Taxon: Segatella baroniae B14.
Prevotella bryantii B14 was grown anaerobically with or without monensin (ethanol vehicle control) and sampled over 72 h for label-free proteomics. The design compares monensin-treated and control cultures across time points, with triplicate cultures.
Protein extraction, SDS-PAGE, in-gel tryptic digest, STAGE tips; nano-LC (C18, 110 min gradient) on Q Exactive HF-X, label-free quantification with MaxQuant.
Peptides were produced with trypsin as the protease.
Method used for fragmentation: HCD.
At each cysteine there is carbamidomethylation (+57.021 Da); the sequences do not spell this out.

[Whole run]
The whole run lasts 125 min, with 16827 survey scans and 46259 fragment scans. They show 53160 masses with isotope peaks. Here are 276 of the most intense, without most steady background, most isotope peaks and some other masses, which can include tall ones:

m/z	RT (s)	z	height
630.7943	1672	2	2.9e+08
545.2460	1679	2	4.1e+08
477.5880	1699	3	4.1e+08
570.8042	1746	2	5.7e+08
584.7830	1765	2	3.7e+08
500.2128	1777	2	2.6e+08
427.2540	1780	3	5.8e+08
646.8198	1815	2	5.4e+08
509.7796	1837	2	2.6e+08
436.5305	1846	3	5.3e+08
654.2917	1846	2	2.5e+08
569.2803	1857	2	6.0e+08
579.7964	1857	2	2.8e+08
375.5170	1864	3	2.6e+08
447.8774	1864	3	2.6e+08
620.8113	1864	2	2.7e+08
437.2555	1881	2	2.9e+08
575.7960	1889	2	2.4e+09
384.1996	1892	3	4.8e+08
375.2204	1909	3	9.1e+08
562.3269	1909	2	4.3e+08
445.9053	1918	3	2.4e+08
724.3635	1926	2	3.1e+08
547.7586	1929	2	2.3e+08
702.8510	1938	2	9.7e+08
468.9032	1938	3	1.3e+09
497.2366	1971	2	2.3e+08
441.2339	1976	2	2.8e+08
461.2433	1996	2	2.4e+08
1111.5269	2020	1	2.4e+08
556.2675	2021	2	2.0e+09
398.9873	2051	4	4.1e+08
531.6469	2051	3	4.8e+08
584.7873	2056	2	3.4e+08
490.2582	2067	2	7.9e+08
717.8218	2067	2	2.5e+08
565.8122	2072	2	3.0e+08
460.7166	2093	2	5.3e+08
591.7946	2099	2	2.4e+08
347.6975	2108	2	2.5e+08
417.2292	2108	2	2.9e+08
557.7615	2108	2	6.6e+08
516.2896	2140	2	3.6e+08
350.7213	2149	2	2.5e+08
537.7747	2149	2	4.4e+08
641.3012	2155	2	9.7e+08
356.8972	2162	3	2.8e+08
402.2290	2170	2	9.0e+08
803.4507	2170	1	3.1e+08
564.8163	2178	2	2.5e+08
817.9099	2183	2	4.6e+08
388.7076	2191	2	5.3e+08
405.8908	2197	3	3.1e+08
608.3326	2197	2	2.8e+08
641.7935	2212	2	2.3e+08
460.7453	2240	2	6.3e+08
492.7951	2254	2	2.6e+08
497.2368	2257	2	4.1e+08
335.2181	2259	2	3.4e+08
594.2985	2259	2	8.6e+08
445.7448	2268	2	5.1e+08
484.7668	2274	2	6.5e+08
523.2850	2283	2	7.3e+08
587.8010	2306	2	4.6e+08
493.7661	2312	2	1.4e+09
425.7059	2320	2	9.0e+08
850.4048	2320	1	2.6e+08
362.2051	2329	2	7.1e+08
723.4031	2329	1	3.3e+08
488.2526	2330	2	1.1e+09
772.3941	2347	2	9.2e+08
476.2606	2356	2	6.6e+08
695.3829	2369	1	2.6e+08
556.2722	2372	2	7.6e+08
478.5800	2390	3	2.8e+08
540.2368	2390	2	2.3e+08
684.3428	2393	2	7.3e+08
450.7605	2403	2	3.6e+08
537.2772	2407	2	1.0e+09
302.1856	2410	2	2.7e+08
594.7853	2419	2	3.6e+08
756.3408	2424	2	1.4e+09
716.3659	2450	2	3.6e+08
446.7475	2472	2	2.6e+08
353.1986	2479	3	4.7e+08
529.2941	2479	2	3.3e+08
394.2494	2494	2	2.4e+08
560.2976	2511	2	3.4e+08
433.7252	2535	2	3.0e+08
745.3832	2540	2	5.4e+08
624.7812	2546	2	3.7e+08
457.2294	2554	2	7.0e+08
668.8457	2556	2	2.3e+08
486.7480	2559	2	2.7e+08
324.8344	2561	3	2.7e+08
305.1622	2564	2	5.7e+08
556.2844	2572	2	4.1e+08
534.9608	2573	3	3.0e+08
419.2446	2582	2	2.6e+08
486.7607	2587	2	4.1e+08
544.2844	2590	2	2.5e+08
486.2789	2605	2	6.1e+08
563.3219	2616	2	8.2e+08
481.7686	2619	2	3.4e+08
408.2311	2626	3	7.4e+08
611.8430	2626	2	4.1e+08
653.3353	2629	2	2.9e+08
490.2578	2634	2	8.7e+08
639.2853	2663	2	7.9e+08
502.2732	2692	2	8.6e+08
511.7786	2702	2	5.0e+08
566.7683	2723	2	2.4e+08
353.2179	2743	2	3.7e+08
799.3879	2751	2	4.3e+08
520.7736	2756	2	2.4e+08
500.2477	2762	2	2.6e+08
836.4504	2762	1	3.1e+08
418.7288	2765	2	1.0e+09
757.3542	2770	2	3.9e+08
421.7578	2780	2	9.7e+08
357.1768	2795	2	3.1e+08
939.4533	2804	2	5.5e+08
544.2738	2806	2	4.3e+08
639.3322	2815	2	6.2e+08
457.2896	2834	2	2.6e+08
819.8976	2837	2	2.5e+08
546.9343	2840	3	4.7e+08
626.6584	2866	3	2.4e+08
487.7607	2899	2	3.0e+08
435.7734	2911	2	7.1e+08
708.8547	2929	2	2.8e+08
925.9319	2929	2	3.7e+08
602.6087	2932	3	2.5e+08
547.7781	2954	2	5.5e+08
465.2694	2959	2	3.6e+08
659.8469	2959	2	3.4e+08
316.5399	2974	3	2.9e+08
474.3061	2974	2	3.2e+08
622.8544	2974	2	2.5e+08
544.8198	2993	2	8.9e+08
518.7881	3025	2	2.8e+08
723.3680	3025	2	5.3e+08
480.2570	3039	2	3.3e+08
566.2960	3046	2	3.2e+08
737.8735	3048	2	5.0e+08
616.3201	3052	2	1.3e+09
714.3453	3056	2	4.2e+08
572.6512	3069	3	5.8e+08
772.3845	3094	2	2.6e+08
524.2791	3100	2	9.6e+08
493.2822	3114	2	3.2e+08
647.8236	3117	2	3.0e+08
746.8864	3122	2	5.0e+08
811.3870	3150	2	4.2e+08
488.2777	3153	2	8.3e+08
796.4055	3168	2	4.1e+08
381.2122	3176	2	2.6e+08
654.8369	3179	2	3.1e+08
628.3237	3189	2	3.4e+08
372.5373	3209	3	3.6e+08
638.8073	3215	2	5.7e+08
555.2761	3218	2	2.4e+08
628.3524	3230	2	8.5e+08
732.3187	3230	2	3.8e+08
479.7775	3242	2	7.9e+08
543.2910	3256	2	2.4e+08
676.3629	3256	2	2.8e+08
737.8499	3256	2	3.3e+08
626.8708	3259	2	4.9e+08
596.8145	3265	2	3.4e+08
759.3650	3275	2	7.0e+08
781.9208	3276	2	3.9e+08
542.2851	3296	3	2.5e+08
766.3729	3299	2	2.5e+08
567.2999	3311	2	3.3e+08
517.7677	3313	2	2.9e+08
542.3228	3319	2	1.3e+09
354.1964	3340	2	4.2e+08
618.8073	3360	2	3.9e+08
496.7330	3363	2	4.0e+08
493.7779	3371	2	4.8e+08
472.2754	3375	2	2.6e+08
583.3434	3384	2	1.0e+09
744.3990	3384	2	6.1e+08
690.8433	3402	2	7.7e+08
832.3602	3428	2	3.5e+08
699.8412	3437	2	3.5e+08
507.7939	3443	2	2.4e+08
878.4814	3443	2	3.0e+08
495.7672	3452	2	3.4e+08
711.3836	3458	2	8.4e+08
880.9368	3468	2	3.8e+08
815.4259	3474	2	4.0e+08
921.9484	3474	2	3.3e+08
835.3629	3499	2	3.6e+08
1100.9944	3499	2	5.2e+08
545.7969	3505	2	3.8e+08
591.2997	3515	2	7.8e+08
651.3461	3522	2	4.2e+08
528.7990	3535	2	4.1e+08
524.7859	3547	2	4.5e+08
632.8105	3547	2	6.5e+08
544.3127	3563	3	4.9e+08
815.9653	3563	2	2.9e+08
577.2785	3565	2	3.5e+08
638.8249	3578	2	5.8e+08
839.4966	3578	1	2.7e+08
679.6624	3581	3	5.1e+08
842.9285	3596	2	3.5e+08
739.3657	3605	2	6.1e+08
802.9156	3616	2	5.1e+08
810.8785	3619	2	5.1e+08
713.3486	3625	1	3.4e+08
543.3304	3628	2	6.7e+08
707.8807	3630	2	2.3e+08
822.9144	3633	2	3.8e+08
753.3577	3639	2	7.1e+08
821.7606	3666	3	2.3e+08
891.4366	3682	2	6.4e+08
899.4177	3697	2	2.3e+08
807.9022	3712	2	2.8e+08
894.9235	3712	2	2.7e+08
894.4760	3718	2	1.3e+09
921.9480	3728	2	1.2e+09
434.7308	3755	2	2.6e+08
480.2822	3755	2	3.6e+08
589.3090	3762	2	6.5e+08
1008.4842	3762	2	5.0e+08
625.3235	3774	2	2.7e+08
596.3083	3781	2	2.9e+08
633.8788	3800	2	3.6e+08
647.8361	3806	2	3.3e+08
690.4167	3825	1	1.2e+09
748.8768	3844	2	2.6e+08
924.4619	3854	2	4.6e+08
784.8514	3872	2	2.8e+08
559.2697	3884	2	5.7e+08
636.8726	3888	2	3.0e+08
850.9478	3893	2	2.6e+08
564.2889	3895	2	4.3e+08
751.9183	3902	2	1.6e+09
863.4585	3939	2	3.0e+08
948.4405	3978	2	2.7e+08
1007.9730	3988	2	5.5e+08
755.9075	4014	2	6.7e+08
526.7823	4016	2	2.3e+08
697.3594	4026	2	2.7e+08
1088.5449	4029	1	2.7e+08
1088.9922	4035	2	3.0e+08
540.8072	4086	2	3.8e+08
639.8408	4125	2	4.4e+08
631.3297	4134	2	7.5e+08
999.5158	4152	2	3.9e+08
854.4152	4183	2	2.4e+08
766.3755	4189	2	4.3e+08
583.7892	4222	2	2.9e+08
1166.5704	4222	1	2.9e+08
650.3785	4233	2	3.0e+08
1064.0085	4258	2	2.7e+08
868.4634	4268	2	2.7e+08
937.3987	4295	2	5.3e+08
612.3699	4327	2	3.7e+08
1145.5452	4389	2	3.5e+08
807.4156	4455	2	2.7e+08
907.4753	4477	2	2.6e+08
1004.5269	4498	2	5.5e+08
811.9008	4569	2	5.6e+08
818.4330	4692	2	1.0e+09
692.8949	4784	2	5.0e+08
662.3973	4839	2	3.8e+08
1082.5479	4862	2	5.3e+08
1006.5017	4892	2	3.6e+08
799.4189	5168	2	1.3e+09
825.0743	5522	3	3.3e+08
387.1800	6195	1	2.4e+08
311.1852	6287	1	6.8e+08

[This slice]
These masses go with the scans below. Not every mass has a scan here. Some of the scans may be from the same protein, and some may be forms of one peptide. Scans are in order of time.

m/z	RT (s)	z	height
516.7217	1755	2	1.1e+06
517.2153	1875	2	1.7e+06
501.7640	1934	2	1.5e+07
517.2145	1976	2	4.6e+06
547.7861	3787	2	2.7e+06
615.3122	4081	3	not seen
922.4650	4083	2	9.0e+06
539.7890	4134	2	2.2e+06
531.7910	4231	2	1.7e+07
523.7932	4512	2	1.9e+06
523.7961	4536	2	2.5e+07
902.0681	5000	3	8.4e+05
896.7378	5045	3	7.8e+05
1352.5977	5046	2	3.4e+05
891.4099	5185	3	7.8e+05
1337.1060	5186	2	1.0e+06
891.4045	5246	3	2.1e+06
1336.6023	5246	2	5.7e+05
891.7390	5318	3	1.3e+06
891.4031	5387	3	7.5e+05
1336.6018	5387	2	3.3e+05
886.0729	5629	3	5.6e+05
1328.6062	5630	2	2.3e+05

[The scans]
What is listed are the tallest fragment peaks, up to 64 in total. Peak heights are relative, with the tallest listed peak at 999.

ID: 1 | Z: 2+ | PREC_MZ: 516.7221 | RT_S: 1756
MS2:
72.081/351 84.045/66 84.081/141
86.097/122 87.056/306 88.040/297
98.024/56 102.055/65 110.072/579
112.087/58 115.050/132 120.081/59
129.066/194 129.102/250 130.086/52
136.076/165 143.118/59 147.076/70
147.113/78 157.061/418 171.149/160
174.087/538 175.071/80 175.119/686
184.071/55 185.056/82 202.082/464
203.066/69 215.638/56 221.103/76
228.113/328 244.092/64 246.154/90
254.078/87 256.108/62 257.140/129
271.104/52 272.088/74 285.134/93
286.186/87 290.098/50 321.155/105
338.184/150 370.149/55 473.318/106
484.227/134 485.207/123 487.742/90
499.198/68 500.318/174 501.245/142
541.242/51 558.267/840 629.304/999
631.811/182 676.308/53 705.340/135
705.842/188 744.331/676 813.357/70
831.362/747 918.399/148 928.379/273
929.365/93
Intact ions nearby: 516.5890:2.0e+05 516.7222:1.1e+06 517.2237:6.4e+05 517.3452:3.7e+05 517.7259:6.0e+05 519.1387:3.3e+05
Fragment assignments:
175.119  y1 +R
338.184  y2 +Y
501.245  y3 +Y
558.267  y4 +G
629.304  y5 +A
744.331  y6 +D
831.362  y7 +S
918.399  y8 +S
202.082  b2 +NS
321.155  y2-NH3
541.242  y4-NH3
813.357  y7-H2O
184.071  b2-H2O
185.056  b2-NH3
271.104  b3-H2O
272.088  b3-NH3
87.056  a1
174.087  a2
129.066  int. AG
147.076  int. SS-CO
157.061  int. SS-H2O
175.071  int. SS
203.066  int. SD
244.092  int. DAG
290.098  int. SSD
88.040  imm D
112.087  imm R-NH3
136.076  imm Y
Best match: NSSDAGYYR
Certainty: near certain

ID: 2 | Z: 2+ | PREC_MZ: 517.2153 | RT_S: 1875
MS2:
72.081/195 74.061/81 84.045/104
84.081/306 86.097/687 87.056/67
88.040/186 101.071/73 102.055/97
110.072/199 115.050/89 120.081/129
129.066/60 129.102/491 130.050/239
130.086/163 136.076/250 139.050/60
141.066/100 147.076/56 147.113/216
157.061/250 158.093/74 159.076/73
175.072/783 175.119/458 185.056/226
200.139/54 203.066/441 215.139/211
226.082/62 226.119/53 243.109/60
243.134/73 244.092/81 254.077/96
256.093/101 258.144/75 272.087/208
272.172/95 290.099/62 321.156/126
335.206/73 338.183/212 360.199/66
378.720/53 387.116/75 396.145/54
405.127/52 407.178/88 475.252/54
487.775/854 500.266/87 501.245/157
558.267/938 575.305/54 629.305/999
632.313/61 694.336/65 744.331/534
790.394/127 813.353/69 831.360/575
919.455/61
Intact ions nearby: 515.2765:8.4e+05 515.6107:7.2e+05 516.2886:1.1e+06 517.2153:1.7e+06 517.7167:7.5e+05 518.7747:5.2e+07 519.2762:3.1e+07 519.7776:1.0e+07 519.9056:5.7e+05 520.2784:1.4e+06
Against scan 1, this peptide measures about 0.99 Da heavier. Recurring here: scan 1's y1, y2, y3, y4, y5, y6 and y7. Shifted by that mass: that scan's b2 to 203.066.
Fragment assignments:
175.119  y1 +R
338.183  y2 +Y
501.245  y3 +Y
558.267  y4 +G
629.305  y5 +A
744.331  y6 +D
831.360  y7 +S
203.066  b2 +N[+0.9840]S
290.099  b3 +S
405.127  b4 +D
158.093  y1-NH3
321.156  y2-NH3
813.353  y7-H2O
407.178  y7-H2O²⁺
185.056  b2-H2O
272.087  b3-H2O
387.116  b4-H2O
88.040  a1
175.072  a2
101.071  int. AG-CO
129.066  int. AG
244.092  int. DAG
136.076  imm Y
Best match: N[+0.9840]SSDAGYYR
Certainty: very likely

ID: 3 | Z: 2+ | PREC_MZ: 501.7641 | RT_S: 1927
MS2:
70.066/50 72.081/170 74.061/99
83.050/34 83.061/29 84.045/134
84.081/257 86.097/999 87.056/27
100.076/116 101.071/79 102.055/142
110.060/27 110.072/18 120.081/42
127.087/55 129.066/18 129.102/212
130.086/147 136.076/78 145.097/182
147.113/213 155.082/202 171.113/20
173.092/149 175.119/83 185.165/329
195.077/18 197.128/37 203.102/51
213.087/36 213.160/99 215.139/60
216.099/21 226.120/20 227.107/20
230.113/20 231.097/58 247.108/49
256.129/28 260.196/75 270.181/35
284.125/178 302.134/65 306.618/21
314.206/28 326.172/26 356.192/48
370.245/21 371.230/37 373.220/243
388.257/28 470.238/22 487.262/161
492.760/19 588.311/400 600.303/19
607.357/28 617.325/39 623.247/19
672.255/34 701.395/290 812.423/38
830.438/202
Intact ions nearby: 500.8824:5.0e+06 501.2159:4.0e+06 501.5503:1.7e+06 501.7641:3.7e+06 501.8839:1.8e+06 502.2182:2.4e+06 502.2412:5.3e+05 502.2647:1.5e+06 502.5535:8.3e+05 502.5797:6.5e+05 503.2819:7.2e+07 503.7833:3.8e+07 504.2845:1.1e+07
Fragment assignments:
175.119  y1 +R
373.220  y3 +PT
487.262  y4 +N
588.311  y5 +T
701.395  y6 +L
830.438  y7 +E
173.092  b2 +AT
302.134  b3 +E
356.192  y3-NH3
470.238  y4-NH3
812.423  y7-H2O
155.082  b2-H2O
284.125  b3-H2O
145.097  a2
492.760  parent-H2O²⁺
197.128  int. LT-H2O
203.102  int. TE-CO
213.087  int. TE-H2O
215.139  int. LT
216.099  int. TN
231.097  int. TE
70.066  imm P
74.061  imm T
84.045  imm E-H2O
86.097  imm L/I
87.056  imm N
102.055  imm E
Best match: ATELTNPTR
Certainty: near certain

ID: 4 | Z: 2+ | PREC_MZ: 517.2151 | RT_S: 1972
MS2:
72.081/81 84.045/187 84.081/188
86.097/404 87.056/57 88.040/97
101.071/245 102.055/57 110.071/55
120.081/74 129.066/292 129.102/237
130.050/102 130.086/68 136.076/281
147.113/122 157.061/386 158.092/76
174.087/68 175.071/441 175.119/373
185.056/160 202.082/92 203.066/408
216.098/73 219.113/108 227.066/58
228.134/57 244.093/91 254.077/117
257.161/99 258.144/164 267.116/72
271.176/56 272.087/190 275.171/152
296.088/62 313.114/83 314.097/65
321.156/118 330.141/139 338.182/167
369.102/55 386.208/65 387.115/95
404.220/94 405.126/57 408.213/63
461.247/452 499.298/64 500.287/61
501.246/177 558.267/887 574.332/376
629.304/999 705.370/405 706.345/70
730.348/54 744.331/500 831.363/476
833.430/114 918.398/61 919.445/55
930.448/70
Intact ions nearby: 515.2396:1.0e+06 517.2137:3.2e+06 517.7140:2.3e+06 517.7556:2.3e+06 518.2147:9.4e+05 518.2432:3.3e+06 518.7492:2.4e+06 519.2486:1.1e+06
Same precursor as scan 2, but 2 min later. Recurring here: scan 2's b4, y1, y2, y3, y4, y5, y6 and y7.
Fragment assignments:
175.119  y1 +R
338.182  y2 +Y
501.246  y3 +Y
558.267  y4 +G
629.304  y5 +A
744.331  y6 +D
831.363  y7 +S
918.398  y8 +S
203.066  b2 +N[+0.9840]S
405.126  b4 +SD
158.092  y1-NH3
321.156  y2-NH3
185.056  b2-H2O
272.087  b3-H2O
387.115  b4-H2O
88.040  a1
175.071  a2
101.071  int. AG-CO
129.066  int. AG
244.093  int. DAG
136.076  imm Y
Best match: N[+0.9840]SSDAGYYR
Certainty: near certain

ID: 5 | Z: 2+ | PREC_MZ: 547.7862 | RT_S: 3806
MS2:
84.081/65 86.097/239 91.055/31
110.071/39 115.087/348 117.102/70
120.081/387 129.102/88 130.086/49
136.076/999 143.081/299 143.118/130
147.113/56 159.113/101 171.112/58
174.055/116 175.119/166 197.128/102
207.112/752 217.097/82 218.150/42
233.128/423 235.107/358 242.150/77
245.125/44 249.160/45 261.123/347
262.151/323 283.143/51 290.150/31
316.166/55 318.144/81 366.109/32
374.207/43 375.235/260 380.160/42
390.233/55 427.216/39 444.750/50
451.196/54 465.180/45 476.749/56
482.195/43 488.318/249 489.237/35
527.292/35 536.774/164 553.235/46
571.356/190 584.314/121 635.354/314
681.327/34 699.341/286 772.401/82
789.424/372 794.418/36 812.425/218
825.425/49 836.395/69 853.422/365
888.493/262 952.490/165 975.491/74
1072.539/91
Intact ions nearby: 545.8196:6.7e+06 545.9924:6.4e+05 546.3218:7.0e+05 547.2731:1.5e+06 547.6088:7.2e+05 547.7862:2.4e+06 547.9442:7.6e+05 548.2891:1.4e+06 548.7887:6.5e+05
Fragment assignments:
175.119  y1 +R
262.151  y2 +S
375.235  y3 +L
488.318  y4 +L
635.354  y5 +M[+15.9949]
853.422  y6 +W[+31.9898]
427.216  y6²⁺
952.490  y7 +V
476.749  y7²⁺
143.081  b2 +AA
242.150  b3 +V
245.125  y2-NH3
571.356  y5-CH4SO
789.424  y6-CH4SO
836.395  y6-NH3
888.493  y7-CH4SO
444.750  y7-CH4SO²⁺
115.087  a2
374.207  int. M[+15.9949]LL
465.180  int. VW[+31.9898]M[+15.9949]
86.097  imm L/I
Best match: AAVW[+31.9898]M[+15.9949]LLSR
Certainty: very likely

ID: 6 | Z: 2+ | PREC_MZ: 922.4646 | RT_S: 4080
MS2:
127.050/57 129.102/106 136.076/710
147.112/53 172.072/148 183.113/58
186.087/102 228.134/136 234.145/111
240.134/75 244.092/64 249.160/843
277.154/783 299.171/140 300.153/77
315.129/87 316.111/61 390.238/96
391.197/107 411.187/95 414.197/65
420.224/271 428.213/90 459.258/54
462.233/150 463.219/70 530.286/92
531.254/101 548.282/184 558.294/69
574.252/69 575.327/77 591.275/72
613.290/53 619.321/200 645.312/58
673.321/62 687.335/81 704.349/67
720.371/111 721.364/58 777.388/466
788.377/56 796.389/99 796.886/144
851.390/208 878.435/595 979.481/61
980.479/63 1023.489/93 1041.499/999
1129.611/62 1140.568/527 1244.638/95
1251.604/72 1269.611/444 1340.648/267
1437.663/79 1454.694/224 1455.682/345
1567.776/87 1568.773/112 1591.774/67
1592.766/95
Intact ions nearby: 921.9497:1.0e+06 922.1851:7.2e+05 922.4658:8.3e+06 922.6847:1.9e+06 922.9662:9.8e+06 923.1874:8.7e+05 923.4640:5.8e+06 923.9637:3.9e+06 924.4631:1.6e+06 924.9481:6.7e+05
Fragment assignments:
147.112  y1 +K
234.145  y2 +S
420.224  y3 +W
548.282  y4 +Q
619.321  y5 +A
720.371  y6 +T
777.388  y7 +G
878.435  y8 +T
1041.499  y9 +Y
1140.568  y10 +V
1269.611  y11 +E
1340.648  y12 +A
1454.694  y13 +N
1567.776  y14 +L
277.154  b2 +LY
390.238  b3 +L
129.102  y1-H2O
531.254  y4-NH3
1023.489  y9-H2O
1251.604  y11-H2O
1437.663  y13-NH3
558.294  b5-NH3
687.335  b6-NH3
1592.766  b14-H2O
249.160  a2
186.087  int. NA
228.134  int. LN
299.171  int. LNA
300.153  int. AEV
315.129  int. NAE
391.197  int. YLN
414.197  int. NAEV
428.213  int. LNAE
463.219  int. AEVY
136.076  imm Y
1568.773  y14 iso1
Best match: LYLNAEVYTGTAQWSK
Certainty: near certain
Likely co-fragmented peptide: GNIDYGYVSDADKITGYVYPNTSNVKPYESGNGK, 4+, precursor 922.18. Ions: b2 172.072, y5 462.233, y6 591.275, y8 851.390, y9 979.481, y15 1591.774

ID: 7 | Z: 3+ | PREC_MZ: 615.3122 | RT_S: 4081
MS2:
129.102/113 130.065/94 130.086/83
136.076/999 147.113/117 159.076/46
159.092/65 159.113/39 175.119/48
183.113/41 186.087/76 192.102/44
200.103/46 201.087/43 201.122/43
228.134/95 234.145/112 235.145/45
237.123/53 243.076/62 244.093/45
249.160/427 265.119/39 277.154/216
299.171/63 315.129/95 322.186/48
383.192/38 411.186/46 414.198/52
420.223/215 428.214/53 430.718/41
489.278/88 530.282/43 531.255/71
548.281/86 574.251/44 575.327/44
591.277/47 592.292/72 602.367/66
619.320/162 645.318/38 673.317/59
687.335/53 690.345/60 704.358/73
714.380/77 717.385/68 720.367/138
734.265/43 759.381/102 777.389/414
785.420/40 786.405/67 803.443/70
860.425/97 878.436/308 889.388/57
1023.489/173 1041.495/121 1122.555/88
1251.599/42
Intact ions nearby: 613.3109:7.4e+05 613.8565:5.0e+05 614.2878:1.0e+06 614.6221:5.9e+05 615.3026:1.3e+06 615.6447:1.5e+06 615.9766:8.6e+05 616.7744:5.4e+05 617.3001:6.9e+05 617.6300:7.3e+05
The same neutral mass as scan 6, in a different charge state and at about the same time. Recurring here: scan 6's y2, y3, y4, y5, y6, y7, y8 and y9.
Fragment assignments:
147.113  y1 +K
234.145  y2 +S
420.223  y3 +W
548.281  y4 +Q
619.320  y5 +A
720.367  y6 +T
777.389  y7 +G
878.436  y8 +T
1041.495  y9 +Y
277.154  b2 +LY
704.358  b6
129.102  y1-H2O
130.086  y1-NH3
531.255  y4-NH3
759.381  y7-H2O
860.425  y8-H2O
430.718  y8-H2O²⁺
1023.489  y9-H2O
1122.555  y10-H2O
1251.599  y11-H2O
687.335  b6-NH3
785.420  b7-H2O
786.405  b7-NH3
249.160  a2
159.076  int. TG
186.087  int. NA
200.103  int. AQ
201.087  int. AE
228.134  int. LN
237.123  int. YT-CO
265.119  int. YT
299.171  int. LNA
315.129  int. NAE
414.198  int. NAEV
428.214  int. LNAE
136.076  imm Y
159.092  imm W
Best match: LYLNAEVYTGTAQWSK
Certainty: near certain

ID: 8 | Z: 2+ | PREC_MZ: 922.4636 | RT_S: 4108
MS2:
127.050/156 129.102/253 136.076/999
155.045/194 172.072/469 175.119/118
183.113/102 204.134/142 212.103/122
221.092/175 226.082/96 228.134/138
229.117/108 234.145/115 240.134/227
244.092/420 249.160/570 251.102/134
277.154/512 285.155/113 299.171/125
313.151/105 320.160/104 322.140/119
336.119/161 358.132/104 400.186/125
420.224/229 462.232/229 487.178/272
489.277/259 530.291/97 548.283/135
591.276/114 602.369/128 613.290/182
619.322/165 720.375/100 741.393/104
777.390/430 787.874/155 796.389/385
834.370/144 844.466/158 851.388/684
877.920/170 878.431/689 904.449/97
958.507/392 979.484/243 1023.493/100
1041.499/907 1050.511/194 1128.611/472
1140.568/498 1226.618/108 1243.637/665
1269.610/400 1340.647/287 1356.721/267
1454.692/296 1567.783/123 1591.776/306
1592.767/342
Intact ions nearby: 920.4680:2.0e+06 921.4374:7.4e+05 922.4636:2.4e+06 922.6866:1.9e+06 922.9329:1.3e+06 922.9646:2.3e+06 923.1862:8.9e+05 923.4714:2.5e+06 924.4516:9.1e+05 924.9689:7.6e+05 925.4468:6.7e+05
Same precursor as scan 6 and at about the same time. Shared peaks include scan 6's y7, y8, y9, y10, y11, y12, y13 and y14.
Fragment assignments:
234.145  y2 +SK
420.224  y3 +W
548.283  y4 +Q
619.322  y5 +A
720.375  y6 +T
777.390  y7 +G
878.431  y8 +T
1041.499  y9 +Y
1140.568  y10 +V
1269.610  y11 +E
1340.647  y12 +A
1454.692  y13 +N
1567.783  y14 +L
277.154  b2 +LY
129.102  y1-H2O
1023.493  y9-H2O
1050.511  b9-NH3
1592.767  b14-H2O
249.160  a2
228.134  int. LN
229.117  int. EV
299.171  int. LNA
322.140  int. YTG
462.232  int. YLNA
136.076  imm Y
Best match: LYLNAEVYTGTAQWSK
Certainty: near certain

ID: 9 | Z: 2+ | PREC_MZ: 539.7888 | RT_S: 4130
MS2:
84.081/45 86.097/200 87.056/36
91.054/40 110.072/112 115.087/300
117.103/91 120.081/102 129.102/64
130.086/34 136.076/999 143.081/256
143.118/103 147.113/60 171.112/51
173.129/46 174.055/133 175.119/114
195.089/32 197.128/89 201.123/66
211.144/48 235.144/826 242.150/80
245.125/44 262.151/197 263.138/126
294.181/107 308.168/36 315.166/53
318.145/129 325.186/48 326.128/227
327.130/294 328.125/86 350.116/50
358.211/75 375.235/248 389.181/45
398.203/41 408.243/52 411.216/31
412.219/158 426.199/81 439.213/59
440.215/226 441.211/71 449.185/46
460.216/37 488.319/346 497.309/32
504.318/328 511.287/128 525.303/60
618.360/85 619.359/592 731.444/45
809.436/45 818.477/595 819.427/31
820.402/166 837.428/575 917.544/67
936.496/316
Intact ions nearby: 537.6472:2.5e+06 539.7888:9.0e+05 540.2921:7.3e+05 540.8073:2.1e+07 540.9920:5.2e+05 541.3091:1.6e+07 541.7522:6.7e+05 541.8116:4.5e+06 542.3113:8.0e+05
Compared with scan 5, the neutral mass is about 15.99 Da lighter. The peaks in common include that scan's b2, b3, y1, y2, y3 and y4. Shifted by that mass: that scan's y5 to 619.359, y6 to 837.428, y7 to 936.496.
Fragment assignments:
175.119  y1 +R
262.151  y2 +S
375.235  y3 +L
488.319  y4 +L
619.359  y5 +M
837.428  y6 +W[+31.9898]
936.496  y7 +V
143.081  b2 +AA
242.150  b3 +V
460.216  b4 +W[+31.9898]
245.125  y2-NH3
358.211  y3-NH3
820.402  y6-NH3
115.087  a2
389.181  int. AVW[+31.9898]
449.185  int. VW[+31.9898]M
86.097  imm L/I
Best match: AAVW[+31.9898]MLLSR
Certainty: very likely

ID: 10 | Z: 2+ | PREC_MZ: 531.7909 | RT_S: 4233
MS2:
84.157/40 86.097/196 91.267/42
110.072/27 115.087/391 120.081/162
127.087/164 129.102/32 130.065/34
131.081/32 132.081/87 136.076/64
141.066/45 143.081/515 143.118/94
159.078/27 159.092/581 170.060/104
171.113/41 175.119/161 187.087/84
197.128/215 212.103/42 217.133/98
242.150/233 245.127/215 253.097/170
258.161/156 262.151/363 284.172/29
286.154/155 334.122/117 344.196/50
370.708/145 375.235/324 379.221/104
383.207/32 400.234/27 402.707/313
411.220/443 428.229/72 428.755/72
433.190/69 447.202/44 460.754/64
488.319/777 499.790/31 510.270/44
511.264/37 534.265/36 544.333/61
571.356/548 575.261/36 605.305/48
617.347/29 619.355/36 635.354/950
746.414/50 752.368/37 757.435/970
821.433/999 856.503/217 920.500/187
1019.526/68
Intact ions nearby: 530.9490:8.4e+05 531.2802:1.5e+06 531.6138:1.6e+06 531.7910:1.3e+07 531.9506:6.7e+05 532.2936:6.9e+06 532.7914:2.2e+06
Compared with scan 5, this peptide measures about 31.99 Da lighter. Recurring here: that scan's b2, b3, y1, y2, y3, y4 and y5. Shifted by that mass, divided by the ion's charge: scan 5's y6 to 821.433, y6²⁺ to 411.220, y7 to 920.500, y7²⁺ to 460.754.
Fragment assignments:
175.119  y1 +R
262.151  y2 +S
375.235  y3 +L
488.319  y4 +L
635.354  y5 +M[+15.9949]
821.433  y6 +W
411.220  y6²⁺
920.500  y7 +V
460.754  y7²⁺
143.081  b2 +AA
242.150  b3 +V
428.229  b4 +W
575.261  b5 +M[+15.9949]
245.127  y2-NH3
571.356  y5-CH4SO
617.347  y5-H2O
757.435  y6-CH4SO
379.221  y6-CH4SO²⁺
402.707  y6-NH3²⁺
856.503  y7-CH4SO
428.755  y7-CH4SO²⁺
511.264  b5-CH4SO
115.087  a2
400.234  a4
499.790  parent-CH4SO²⁺
143.118  int. AV-CO
171.113  int. AV
258.161  int. VW-CO
286.154  int. VW
334.122  int. WM[+15.9949]
433.190  int. VWM[+15.9949]
86.097  imm L/I
159.092  imm W
Best match: AAVWM[+15.9949]LLSR
Certainty: near certain
Likely co-fragmented peptide: ASAPFVPGLFASYHK, 3+, precursor 531.28. Ions: b2 159.078, y2 284.172, y4 534.265, y5 605.305, y6 752.368, y9 1019.526

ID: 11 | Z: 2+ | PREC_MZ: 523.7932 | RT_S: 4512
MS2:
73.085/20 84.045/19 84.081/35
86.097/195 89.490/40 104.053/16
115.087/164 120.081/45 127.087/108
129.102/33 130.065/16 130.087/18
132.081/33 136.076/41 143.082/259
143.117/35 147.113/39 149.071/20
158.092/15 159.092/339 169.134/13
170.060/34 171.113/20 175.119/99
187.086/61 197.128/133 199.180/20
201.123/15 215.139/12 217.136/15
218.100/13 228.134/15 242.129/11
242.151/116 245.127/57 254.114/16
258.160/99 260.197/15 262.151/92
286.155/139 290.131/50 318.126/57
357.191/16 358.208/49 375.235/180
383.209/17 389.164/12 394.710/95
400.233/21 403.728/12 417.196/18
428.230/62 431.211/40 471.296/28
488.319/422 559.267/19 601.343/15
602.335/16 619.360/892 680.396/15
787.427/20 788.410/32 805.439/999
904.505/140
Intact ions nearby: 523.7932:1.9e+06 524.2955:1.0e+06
Against scan 10, the neutral mass is about 16.00 Da lighter. Recurring here: scan 10's b2, b3, b4, y1, y2, y3 and y4. Moved by the same mass: that scan's b5 to 559.267, y5 to 619.360, y6 to 805.439, y7 to 904.505.
Fragment assignments:
175.119  y1 +R
262.151  y2 +S
375.235  y3 +L
488.319  y4 +L
619.360  y5 +M
805.439  y6 +W
904.505  y7 +V
143.082  b2 +AA
242.151  b3 +V
428.230  b4 +W
559.267  b5 +M
158.092  y1-NH3
245.127  y2-NH3
358.208  y3-NH3
471.296  y4-NH3
602.335  y5-NH3
787.427  y6-H2O
788.410  y6-NH3
394.710  y6-NH3²⁺
115.087  a2
400.233  a4
143.117  int. AV-CO
171.113  int. AV
201.123  int. LS
258.160  int. VW-CO
286.155  int. VW
290.131  int. WM-CO
318.126  int. WM
357.191  int. AVW
417.196  int. VWM
431.211  int. WML
86.097  imm L/I
104.053  imm M
159.092  imm W
Best match: AAVWMLLSR
Certainty: near certain

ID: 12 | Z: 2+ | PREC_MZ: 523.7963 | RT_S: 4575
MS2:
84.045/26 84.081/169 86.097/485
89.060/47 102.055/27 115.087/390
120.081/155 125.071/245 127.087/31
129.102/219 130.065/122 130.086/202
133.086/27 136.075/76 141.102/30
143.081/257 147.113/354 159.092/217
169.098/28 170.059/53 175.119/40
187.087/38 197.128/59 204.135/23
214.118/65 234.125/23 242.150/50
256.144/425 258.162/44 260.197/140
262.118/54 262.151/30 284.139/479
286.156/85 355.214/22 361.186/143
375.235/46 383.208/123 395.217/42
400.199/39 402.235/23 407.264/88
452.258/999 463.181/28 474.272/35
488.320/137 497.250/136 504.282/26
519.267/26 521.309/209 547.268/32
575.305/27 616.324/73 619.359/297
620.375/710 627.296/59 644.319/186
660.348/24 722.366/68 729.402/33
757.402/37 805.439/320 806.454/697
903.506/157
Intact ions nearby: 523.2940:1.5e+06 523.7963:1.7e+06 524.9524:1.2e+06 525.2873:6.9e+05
Same precursor as scan 11. Recurring here: scan 11's b2, b3, y1, y2, y3, y4, y5 and y6.
Fragment assignments:
175.119  y1 +R
262.151  y2 +S
375.235  y3 +L
488.320  y4 +L
619.359  y5 +M
805.439  y6 +W
143.081  b2 +AA
242.150  b3 +V
125.071  b2-H2O
115.087  a2
86.097  imm L/I
159.092  imm W
Best match: AAVWMLLSR
Certainty: very likely
Likely co-fragmented peptide: AAPWVNFLK, 2+, precursor 523.29. Ions: y1 147.113, y2 260.197, y3 407.264, y4 521.309, y5 620.375, y6 806.454, y7 903.506

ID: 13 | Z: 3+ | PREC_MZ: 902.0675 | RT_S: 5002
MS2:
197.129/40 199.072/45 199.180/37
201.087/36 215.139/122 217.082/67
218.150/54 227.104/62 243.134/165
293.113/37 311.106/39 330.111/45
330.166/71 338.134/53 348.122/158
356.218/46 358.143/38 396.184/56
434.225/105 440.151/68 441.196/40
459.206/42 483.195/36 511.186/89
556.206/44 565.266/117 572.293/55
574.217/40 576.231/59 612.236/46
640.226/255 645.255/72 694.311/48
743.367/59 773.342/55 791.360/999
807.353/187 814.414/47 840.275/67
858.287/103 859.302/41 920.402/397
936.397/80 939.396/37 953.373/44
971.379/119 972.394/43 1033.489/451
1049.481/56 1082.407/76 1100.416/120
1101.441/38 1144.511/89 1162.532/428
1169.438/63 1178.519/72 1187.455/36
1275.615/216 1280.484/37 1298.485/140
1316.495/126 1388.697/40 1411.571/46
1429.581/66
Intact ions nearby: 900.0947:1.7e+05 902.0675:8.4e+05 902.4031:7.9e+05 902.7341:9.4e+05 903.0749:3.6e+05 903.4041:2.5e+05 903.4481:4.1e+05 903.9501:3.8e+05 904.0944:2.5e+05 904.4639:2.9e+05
Fragment assignments:
218.150  y2 +AK
434.225  y4 +SE
565.266  y5 +M
694.311  y6 +E
791.360  y7 +P
396.184  y7²⁺
920.402  y8 +E
1033.489  y9 +I
1162.532  y10 +E
1275.615  y11 +L
1388.697  y12 +L
201.087  b2 +AE
348.122  b3 +M[+15.9949]
511.186  b4 +Y
640.226  b5 +E
971.379  b7 +W[+31.9898]L
1100.416  b8 +E
1187.455  b9 +S
1316.495  b10 +E
1429.581  b11 +L
330.166  y3-NH3
773.342  y7-H2O
1144.511  y10-H2O
330.111  b3-H2O
576.231  b5-CH4SO
953.373  b7-H2O
1082.407  b8-H2O
1169.438  b9-H2O
1298.485  b10-H2O
1411.571  b11-H2O
612.236  a5
199.072  int. ES-H2O
215.139  int. LE-CO
217.082  int. ES
227.104  int. EP
243.134  int. LE
293.113  int. YE
311.106  int. M[+15.9949]Y
356.218  int. ELL
358.143  int. PEM
440.151  int. EM[+15.9949]Y
459.206  int. LESE
574.217  int. PEMSE
645.255  int. PEMSEA
Best match: AEM[+15.9949]YEW[+31.9898]LESELLEIEPEMSEAK
Certainty: very likely

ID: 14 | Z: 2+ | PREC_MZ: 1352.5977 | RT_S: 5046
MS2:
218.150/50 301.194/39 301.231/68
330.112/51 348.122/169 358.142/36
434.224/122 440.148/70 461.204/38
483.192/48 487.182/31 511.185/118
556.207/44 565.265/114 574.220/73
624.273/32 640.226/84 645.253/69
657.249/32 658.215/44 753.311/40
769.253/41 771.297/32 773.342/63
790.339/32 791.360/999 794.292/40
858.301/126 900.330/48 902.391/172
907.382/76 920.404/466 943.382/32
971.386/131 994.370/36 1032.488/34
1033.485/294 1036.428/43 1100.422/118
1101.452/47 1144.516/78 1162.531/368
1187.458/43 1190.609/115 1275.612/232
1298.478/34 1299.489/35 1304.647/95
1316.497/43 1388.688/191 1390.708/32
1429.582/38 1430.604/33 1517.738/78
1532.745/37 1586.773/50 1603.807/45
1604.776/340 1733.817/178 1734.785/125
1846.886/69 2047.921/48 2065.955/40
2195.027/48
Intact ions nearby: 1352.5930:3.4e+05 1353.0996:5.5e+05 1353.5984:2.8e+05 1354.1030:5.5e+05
Same neutral mass as scan 13, in a different charge state. Shared peaks include that scan's y4, y5, y7, y8, y9, y10, y11 and y12.
Fragment assignments:
218.150  y2 +AK
434.224  y4 +SE
565.265  y5 +M
791.360  y7 +PE
920.404  y8 +E
1033.485  y9 +I
1162.531  y10 +E
1275.612  y11 +L
1388.688  y12 +L
1517.738  y13 +E
1604.776  y14 +S
1733.817  y15 +E
1846.886  y16 +L
348.122  b3 +AEM[+15.9949]
511.185  b4 +Y
640.226  b5 +E
858.301  b6 +W[+31.9898]
971.386  b7 +L
1100.422  b8 +E
1187.458  b9 +S
1316.497  b10 +E
1429.582  b11 +L
773.342  y7-H2O
902.391  y8-H2O
1144.516  y10-H2O
1586.773  y14-H2O
2047.921  y17-NH3
330.112  b3-H2O
907.382  b7-CH4SO
1036.428  b8-CH4SO
1298.478  b10-H2O
483.192  a4
943.382  a7
358.142  int. PEM
440.148  int. EM[+15.9949]Y
461.204  int. EW[+31.9898]L
487.182  int. EPEM
574.220  int. PEMSE
645.253  int. PEMSEA
658.215  int. M[+15.9949]YEW[+31.9898]
1299.489  b10-H2O iso1
Best match: AEM[+15.9949]YEW[+31.9898]LESELLEIEPEMSEAK
Certainty: very likely

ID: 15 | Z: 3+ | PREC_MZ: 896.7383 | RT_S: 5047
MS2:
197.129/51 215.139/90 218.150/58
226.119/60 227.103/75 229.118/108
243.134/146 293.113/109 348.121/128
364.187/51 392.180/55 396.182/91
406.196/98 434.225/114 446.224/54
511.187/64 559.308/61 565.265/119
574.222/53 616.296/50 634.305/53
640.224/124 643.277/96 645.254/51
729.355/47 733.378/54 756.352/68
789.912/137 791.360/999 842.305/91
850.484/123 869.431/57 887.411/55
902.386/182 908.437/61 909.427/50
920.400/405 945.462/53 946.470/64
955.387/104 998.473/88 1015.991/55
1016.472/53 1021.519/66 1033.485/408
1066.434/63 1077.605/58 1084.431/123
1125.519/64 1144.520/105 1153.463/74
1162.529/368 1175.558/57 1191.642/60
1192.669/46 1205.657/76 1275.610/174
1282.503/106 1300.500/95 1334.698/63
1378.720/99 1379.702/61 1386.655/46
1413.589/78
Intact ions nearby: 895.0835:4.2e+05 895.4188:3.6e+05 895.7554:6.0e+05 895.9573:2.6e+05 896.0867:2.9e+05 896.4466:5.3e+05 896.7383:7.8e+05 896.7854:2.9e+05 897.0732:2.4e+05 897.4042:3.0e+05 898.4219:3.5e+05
Against scan 13, this peptide measures about 15.99 Da lighter. The peaks in common include that scan's y4, y5, y7, y7²⁺, y8, y9, y10 and y11. Moved by the same mass: that scan's b7 to 955.387, b8 to 1084.431, b10 to 1300.500, b11 to 1413.589.
Fragment assignments:
218.150  y2 +AK
434.225  y4 +SE
565.265  y5 +M
791.360  y7 +PE
396.182  y7²⁺
920.400  y8 +E
1033.485  y9 +I
1162.529  y10 +E
1275.610  y11 +L
348.121  b3 +AEM[+15.9949]
511.187  b4 +Y
640.224  b5 +E
842.305  b6 +W[+15.9949]
955.387  b7 +L
1084.431  b8 +E
1300.500  b10 +SE
1413.589  b11 +L
902.386  y8-H2O
1016.472  y9-NH3
1144.520  y10-H2O
1015.991  y17-H2O²⁺
1066.434  b8-H2O
1153.463  b9-H2O
1282.503  b10-H2O
215.139  int. LE-CO
227.103  int. EP
243.134  int. LE
293.113  int. YE
574.222  int. PEMSE
645.254  int. PEMSEA
Best match: AEM[+15.9949]YEW[+15.9949]LESELLEIEPEMSEAK
Certainty: very likely

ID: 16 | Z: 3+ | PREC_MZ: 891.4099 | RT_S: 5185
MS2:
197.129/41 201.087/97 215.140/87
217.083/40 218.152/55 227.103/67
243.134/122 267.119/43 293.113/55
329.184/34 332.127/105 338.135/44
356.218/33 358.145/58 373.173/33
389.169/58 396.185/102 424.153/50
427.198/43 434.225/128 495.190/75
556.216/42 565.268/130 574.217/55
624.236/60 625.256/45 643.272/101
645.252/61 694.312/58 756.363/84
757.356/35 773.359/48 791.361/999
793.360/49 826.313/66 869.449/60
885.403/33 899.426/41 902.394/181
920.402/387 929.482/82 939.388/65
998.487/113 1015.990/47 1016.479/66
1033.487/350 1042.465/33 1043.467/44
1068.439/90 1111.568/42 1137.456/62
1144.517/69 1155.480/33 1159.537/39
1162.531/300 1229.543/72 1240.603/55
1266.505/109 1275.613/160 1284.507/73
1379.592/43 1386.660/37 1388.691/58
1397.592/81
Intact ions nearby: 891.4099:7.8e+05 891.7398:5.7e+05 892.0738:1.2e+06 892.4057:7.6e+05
Compared with scan 15, the neutral mass is about 15.99 Da lighter. Recurring here: scan 15's y4, y5, y7, y7²⁺, y8, y9, y10 and y11. Moved by the same mass: scan 15's b3 to 332.127, b4 to 495.190, b5 to 624.236, b6 to 826.313, b7 to 939.388.
Fragment assignments:
218.152  y2 +AK
434.225  y4 +SE
565.268  y5 +M
694.312  y6 +E
791.361  y7 +P
396.185  y7²⁺
920.402  y8 +E
1033.487  y9 +I
1162.531  y10 +E
1275.613  y11 +L
1388.691  y12 +L
201.087  b2 +AE
332.127  b3 +M
495.190  b4 +Y
624.236  b5 +E
826.313  b6 +W[+15.9949]
939.388  b7 +L
1068.439  b8 +E
1155.480  b9 +S
1284.507  b10 +E
1397.592  b11 +L
329.184  y3-H2O
773.359  y7-H2O
902.394  y8-H2O
1016.479  y9-NH3
1144.517  y10-H2O
1015.990  y17-H2O²⁺
1137.456  b9-H2O
1266.505  b10-H2O
1379.592  b11-H2O
885.403  parent-H2O³⁺
215.140  int. LE-CO
217.083  int. ES
227.103  int. EP
243.134  int. LE
293.113  int. YE
356.218  int. ELL
358.145  int. PEM
424.153  int. EMY
574.217  int. PEMSE
645.252  int. PEMSEA
Best match: AEMYEW[+15.9949]LESELLEIEPEMSEAK
Certainty: very likely

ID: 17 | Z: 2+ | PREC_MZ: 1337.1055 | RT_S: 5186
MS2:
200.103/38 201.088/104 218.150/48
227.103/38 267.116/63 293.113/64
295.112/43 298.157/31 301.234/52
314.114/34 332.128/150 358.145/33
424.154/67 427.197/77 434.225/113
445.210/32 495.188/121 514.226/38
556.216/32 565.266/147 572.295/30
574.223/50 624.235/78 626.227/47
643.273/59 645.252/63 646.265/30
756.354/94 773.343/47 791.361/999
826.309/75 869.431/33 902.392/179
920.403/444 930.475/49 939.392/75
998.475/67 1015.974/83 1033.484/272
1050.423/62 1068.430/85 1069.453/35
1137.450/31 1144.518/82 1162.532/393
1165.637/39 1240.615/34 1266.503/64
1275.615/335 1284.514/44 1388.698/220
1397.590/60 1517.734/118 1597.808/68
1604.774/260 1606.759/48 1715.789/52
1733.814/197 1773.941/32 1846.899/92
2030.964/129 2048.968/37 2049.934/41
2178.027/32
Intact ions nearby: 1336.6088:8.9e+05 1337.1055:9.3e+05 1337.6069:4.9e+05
Fragment assignments:
218.150  y2 +AK
434.225  y4 +SE
565.266  y5 +M
791.361  y7 +PE
920.403  y8 +E
1033.484  y9 +I
1162.532  y10 +E
1275.615  y11 +L
1388.698  y12 +L
1517.734  y13 +E
1604.774  y14 +S
1733.814  y15 +E
1846.899  y16 +L
2048.968  y17 +W[+15.9949]
2178.027  y18 +E
201.088  b2 +AE
332.128  b3 +M
495.188  b4 +Y
624.235  b5 +E
826.309  b6 +W[+15.9949]
939.392  b7 +L
1068.430  b8 +E
1284.514  b10 +SE
1397.590  b11 +L
773.343  y7-H2O
902.392  y8-H2O
1144.518  y10-H2O
2030.964  y17-H2O
314.114  b3-H2O
1050.423  b8-H2O
1137.450  b9-H2O
1266.503  b10-H2O
227.103  int. EP
267.116  int. MY-CO
293.113  int. YE
295.112  int. MY
358.145  int. PEM
424.154  int. EMY
427.197  int. EW[+15.9949]L-H2O
445.210  int. EW[+15.9949]L
626.227  int. MYEW[+15.9949]
645.252  int. PEMSEA
Best match: AEMYEW[+15.9949]LESELLEIEPEMSEAK at M+1
Certainty: near certain

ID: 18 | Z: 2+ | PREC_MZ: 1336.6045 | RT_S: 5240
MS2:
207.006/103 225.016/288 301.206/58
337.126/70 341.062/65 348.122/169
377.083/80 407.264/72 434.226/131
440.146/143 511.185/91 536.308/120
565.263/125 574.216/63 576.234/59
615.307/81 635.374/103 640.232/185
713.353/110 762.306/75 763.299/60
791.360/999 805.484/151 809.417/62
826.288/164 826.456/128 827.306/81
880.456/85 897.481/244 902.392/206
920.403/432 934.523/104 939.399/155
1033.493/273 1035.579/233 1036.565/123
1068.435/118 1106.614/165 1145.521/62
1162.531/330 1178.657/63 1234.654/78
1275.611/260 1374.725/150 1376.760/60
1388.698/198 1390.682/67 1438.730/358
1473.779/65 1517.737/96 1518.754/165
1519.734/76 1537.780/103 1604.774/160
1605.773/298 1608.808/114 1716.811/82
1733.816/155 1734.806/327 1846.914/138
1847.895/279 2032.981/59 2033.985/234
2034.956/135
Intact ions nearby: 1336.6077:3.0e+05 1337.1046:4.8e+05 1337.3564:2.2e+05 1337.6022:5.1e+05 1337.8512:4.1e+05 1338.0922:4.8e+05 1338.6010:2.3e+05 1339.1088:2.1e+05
The same neutral mass as scan 16, in a different charge state. A modification may sit on another residue here, which would move the fragments between the two sites. Shared peaks include scan 16's y4, y5, y7, y8, y9, y10, y11 and y12.
Fragment assignments:
434.226  y4
565.263  y5 +M
791.360  y7 +PE
920.403  y8 +E
1033.493  y9 +I
1162.531  y10 +E
1275.611  y11 +L
1388.698  y12 +L
1517.737  y13 +E
1604.774  y14 +S
1733.816  y15 +E
1846.914  y16 +L
2032.981  y17 +W
348.122  b3 +AEM[+15.9949]
511.185  b4 +Y
640.232  b5 +E
939.399  b7 +WL
1068.435  b8 +E
902.392  y8-H2O
576.234  b5-CH4SO
762.306  b6-CH4SO
1734.806  b14-H2O
440.146  int. EM[+15.9949]Y
574.216  int. PEMSE
1605.773  y14 iso1
Best match: AEM[+15.9949]YEWLESELLEIEPEMSEAK
Certainty: near certain

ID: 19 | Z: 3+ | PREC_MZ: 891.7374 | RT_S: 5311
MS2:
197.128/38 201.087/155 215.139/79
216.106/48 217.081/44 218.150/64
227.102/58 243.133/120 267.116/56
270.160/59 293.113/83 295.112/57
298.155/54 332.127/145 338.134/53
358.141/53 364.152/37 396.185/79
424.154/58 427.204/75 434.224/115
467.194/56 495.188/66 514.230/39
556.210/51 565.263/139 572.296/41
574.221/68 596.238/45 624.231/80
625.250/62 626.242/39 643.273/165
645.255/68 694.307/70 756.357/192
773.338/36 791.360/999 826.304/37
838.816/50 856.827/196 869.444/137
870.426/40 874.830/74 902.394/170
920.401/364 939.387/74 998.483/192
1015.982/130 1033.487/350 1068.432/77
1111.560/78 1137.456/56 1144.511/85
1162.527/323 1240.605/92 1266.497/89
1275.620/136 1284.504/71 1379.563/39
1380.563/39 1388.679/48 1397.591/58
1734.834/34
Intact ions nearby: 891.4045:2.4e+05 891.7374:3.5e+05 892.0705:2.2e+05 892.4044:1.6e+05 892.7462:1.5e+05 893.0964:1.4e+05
Fragment assignments:
218.150  y2 +AK
434.224  y4 +SE
565.263  y5 +M
694.307  y6 +E
791.360  y7 +P
396.185  y7²⁺
920.401  y8 +E
1033.487  y9 +I
1162.527  y10 +E
1275.620  y11 +L
1388.679  y12 +L
201.087  b2 +AE
332.127  b3 +M
495.188  b4 +Y
624.231  b5 +E
826.304  b6 +W[+15.9949]
939.387  b7 +L
1068.432  b8 +E
1284.504  b10 +SE
1397.591  b11 +L
773.338  y7-H2O
902.394  y8-H2O
1144.511  y10-H2O
1015.982  y17-H2O²⁺
1137.456  b9-H2O
1266.497  b10-H2O
1379.563  b11-H2O
467.194  a4
596.238  a5
215.139  int. LE-CO
217.081  int. ES
227.102  int. EP
243.133  int. LE
267.116  int. MY-CO
293.113  int. YE
295.112  int. MY
358.141  int. PEM
424.154  int. EMY
645.255  int. PEMSEA
1380.563  b11-H2O iso1
Best match: AEMYEW[+15.9949]LESELLEIEPEMSEAK at M+1
Certainty: near certain

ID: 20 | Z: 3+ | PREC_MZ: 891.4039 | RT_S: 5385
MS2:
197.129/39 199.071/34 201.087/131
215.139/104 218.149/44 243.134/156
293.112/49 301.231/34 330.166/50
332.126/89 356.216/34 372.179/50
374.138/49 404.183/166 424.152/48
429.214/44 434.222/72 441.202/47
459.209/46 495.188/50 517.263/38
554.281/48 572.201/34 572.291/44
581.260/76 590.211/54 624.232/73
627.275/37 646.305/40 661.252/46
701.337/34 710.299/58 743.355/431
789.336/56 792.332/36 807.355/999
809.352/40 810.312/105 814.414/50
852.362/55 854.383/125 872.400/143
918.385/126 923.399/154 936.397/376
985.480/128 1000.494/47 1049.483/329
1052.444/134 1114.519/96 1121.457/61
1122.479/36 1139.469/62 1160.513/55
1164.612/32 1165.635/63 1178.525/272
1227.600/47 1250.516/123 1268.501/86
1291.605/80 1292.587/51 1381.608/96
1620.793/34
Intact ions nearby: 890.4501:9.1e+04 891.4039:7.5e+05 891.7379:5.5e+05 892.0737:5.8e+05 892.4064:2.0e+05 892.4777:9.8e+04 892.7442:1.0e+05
The same precursor as scan 16, but 3 min later. A modification may sit on another residue here, which would move the fragments between the two sites. The peaks in common include scan 16's b2, b3, b4, b5, y2 and y4.
Fragment assignments:
218.149  y2 +AK
434.222  y4 +SE
581.260  y5 +M[+15.9949]
710.299  y6 +E
807.355  y7 +P
404.183  y7²⁺
936.397  y8 +E
1049.483  y9 +I
1178.525  y10 +E
1291.605  y11 +L
646.305  y11²⁺
1620.793  y14 +SEL
201.087  b2 +AE
332.126  b3 +M
495.188  b4 +Y
624.232  b5 +E
810.312  b6 +W
923.399  b7 +L
1052.444  b8 +E
1139.469  b9 +S
1268.501  b10 +E
1381.608  b11 +L
330.166  y3-NH3
517.263  y5-CH4SO
743.355  y7-CH4SO
789.336  y7-H2O
372.179  y7-CH4SO²⁺
872.400  y8-CH4SO
918.385  y8-H2O
985.480  y9-CH4SO
1114.519  y10-CH4SO
1160.513  y10-H2O
1292.587  y21-NH3²⁺
1121.457  b9-H2O
1250.516  b10-H2O
215.139  int. LE-CO
243.134  int. LE
293.112  int. YE
356.216  int. ELL
374.138  int. PEM[+15.9949]
424.152  int. EMY
429.214  int. EWL
459.209  int. LESE
590.211  int. PEM[+15.9949]SE
661.252  int. PEM[+15.9949]SEA
Best match: AEMYEWLESELLEIEPEM[+15.9949]SEAK
Certainty: near certain

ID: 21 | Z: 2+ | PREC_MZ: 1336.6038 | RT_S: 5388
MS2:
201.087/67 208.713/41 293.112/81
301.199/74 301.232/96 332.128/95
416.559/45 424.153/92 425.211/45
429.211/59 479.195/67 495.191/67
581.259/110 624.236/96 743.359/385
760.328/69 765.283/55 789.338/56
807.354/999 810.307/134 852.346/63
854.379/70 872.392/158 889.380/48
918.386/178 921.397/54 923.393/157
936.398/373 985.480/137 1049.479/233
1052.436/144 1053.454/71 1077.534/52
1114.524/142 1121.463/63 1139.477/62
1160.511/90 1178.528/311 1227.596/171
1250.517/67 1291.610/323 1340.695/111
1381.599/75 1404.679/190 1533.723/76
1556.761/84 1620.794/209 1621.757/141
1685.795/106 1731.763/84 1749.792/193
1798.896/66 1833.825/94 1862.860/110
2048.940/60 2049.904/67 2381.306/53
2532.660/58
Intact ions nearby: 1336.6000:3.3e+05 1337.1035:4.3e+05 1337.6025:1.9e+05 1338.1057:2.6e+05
Same neutral mass as scan 20, in a different charge state and at about the same time. Recurring here: that scan's b11, y5, y7, y8, y9, y10, y11 and y14.
Fragment assignments:
581.259  y5
807.354  y7 +PE
936.398  y8 +E
1049.479  y9 +I
1178.528  y10 +E
1291.610  y11 +L
1404.679  y12 +L
1533.723  y13 +E
1620.794  y14 +S
1749.792  y15 +E
1862.860  y16 +L
2048.940  y17 +W
201.087  b2 +AE
332.128  b3 +M
495.191  b4 +Y
624.236  b5 +E
810.307  b6 +W
923.393  b7 +L
1052.436  b8 +E
1139.477  b9 +S
1381.599  b11 +EL
743.359  y7-CH4SO
789.338  y7-H2O
918.386  y8-H2O
985.480  y9-CH4SO
1114.524  y10-CH4SO
1160.511  y10-H2O
1340.695  y12-CH4SO
1556.761  y14-CH4SO
1798.896  y16-CH4SO
1121.463  b9-H2O
1250.517  b10-H2O
293.112  int. YE
424.153  int. EMY
429.211  int. EWL
479.195  int. YEW
Best match: AEMYEWLESELLEIEPEM[+15.9949]SEAK
Certainty: near certain

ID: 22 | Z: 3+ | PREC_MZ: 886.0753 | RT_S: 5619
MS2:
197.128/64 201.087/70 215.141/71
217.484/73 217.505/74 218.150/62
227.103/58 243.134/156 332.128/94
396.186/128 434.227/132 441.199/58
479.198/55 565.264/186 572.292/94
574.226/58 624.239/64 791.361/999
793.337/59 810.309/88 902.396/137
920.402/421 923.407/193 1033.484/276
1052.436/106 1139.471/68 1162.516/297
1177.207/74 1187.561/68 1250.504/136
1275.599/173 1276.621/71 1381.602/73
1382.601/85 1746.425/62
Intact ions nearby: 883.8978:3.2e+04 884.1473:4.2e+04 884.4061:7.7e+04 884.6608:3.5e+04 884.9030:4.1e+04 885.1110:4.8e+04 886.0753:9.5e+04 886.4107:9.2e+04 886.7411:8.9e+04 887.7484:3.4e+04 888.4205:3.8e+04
Against scan 20, this peptide measures about 15.99 Da lighter. Shared peaks include scan 20's b5, b6, b7, b8, b9, b11, y2 and y4. Moved by the same mass, divided by the ion's charge: scan 20's y5 to 565.264, y7 to 791.361, y7²⁺ to 396.186, y8 to 920.402, y9 to 1033.484.
Fragment assignments:
218.150  y2 +AK
434.227  y4 +SE
565.264  y5 +M
791.361  y7 +PE
396.186  y7²⁺
920.402  y8 +E
1033.484  y9 +I
1162.516  y10 +E
1275.599  y11 +L
201.087  b2 +AE
332.128  b3 +M
624.239  b5 +YE
810.309  b6 +W
923.407  b7 +L
1052.436  b8 +E
1139.471  b9 +S
1381.602  b11 +EL
902.396  y8-H2O
1250.504  b10-H2O
215.141  int. LE-CO
227.103  int. EP
243.134  int. LE
1382.601  b11 iso1
Best match: AEMYEWLESELLEIEPEMSEAK
Certainty: near certain

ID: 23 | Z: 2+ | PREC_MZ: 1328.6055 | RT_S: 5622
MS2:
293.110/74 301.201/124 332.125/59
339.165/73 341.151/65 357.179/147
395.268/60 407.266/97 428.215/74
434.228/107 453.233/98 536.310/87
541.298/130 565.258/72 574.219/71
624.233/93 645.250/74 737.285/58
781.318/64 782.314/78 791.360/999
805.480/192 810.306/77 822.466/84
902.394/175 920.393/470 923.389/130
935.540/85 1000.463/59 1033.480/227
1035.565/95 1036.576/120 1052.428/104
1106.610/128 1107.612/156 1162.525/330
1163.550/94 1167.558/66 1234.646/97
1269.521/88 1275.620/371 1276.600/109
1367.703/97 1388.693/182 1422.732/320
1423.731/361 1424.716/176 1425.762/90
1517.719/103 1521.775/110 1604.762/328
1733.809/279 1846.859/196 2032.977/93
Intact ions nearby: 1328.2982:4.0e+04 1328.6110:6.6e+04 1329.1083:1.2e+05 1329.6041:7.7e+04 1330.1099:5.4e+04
The same neutral mass as scan 22, at another charge and at about the same time. Recurring here: that scan's b8, y4, y5, y7, y8, y9, y10 and y11.
Fragment assignments:
434.228  y4
565.258  y5 +M
791.360  y7 +PE
920.393  y8 +E
1033.480  y9 +I
1162.525  y10 +E
1275.620  y11 +L
1388.693  y12 +L
1517.719  y13 +E
1604.762  y14 +S
1733.809  y15 +E
1846.859  y16 +L
2032.977  y17 +W
332.125  b3 +AEM
624.233  b5 +YE
810.306  b6 +W
923.389  b7 +L
1052.428  b8 +E
902.394  y8-H2O
782.314  a6
293.110  int. YE
645.250  int. PEMSEA
Best match: AEMYEWLESELLEIEPEMSEAK
Certainty: near certain

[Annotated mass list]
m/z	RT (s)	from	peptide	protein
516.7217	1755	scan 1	NSSDAGYYR	Outer membrane protein (D8DXY2)
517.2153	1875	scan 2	N[+0.9840]SSDAGYYR	Outer membrane protein (D8DXY2)
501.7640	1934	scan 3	ATELTNPTR	Outer membrane protein (D8DXY2)
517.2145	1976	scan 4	N[+0.9840]SSDAGYYR	Outer membrane protein (D8DXY2)
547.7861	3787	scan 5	AAVW[+31.9898]M[+15.9949]LLSR	Outer membrane protein (D8DXY2)
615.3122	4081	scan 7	LYLNAEVYTGTAQWSK	Outer membrane protein (D8DXY2)
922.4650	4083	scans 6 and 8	LYLNAEVYTGTAQWSK	Outer membrane protein (D8DXY2)
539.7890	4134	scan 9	AAVW[+31.9898]MLLSR	Outer membrane protein (D8DXY2)
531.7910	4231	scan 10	AAVWM[+15.9949]LLSR	Outer membrane protein (D8DXY2)
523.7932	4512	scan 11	AAVWMLLSR	Outer membrane protein (D8DXY2)
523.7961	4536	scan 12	AAVWMLLSR	Outer membrane protein (D8DXY2)
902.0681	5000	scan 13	AEM[+15.9949]YEW[+31.9898]LESELLEIEPEMSEAK	Outer membrane protein (D8DXY2)
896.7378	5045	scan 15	AEM[+15.9949]YEW[+15.9949]LESELLEIEPEMSEAK	Outer membrane protein (D8DXY2)
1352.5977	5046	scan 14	AEM[+15.9949]YEW[+31.9898]LESELLEIEPEMSEAK	Outer membrane protein (D8DXY2)
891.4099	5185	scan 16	AEMYEW[+15.9949]LESELLEIEPEMSEAK	Outer membrane protein (D8DXY2)
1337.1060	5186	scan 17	AEMYEW[+15.9949]LESELLEIEPEMSEAK at M+1	Outer membrane protein (D8DXY2)
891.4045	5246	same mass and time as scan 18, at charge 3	AEM[+15.9949]YEWLESELLEIEPEMSEAK	Outer membrane protein (D8DXY2)
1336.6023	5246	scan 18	AEM[+15.9949]YEWLESELLEIEPEMSEAK	Outer membrane protein (D8DXY2)
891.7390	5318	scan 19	AEMYEW[+15.9949]LESELLEIEPEMSEAK at M+1	Outer membrane protein (D8DXY2)
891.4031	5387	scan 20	AEMYEWLESELLEIEPEM[+15.9949]SEAK	Outer membrane protein (D8DXY2)
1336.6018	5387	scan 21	AEMYEWLESELLEIEPEM[+15.9949]SEAK	Outer membrane protein (D8DXY2)
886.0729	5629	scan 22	AEMYEWLESELLEIEPEMSEAK	Outer membrane protein (D8DXY2)
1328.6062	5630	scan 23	AEMYEWLESELLEIEPEMSEAK	Outer membrane protein (D8DXY2)

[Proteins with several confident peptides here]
- Scans 1, 2, 3, 4, 5, 6, 7, 8, 9, 10, 11, 12, 13, 14, 15, 16, 17, 18, 19, 20, 21, 22 and 23: 5 peptides of Outer membrane protein (PBR_0331, D8DXY2, Segatella baroniae). These scans cover residues 169-177, 181-202, 205-213 and 217-241 of its 537 residues.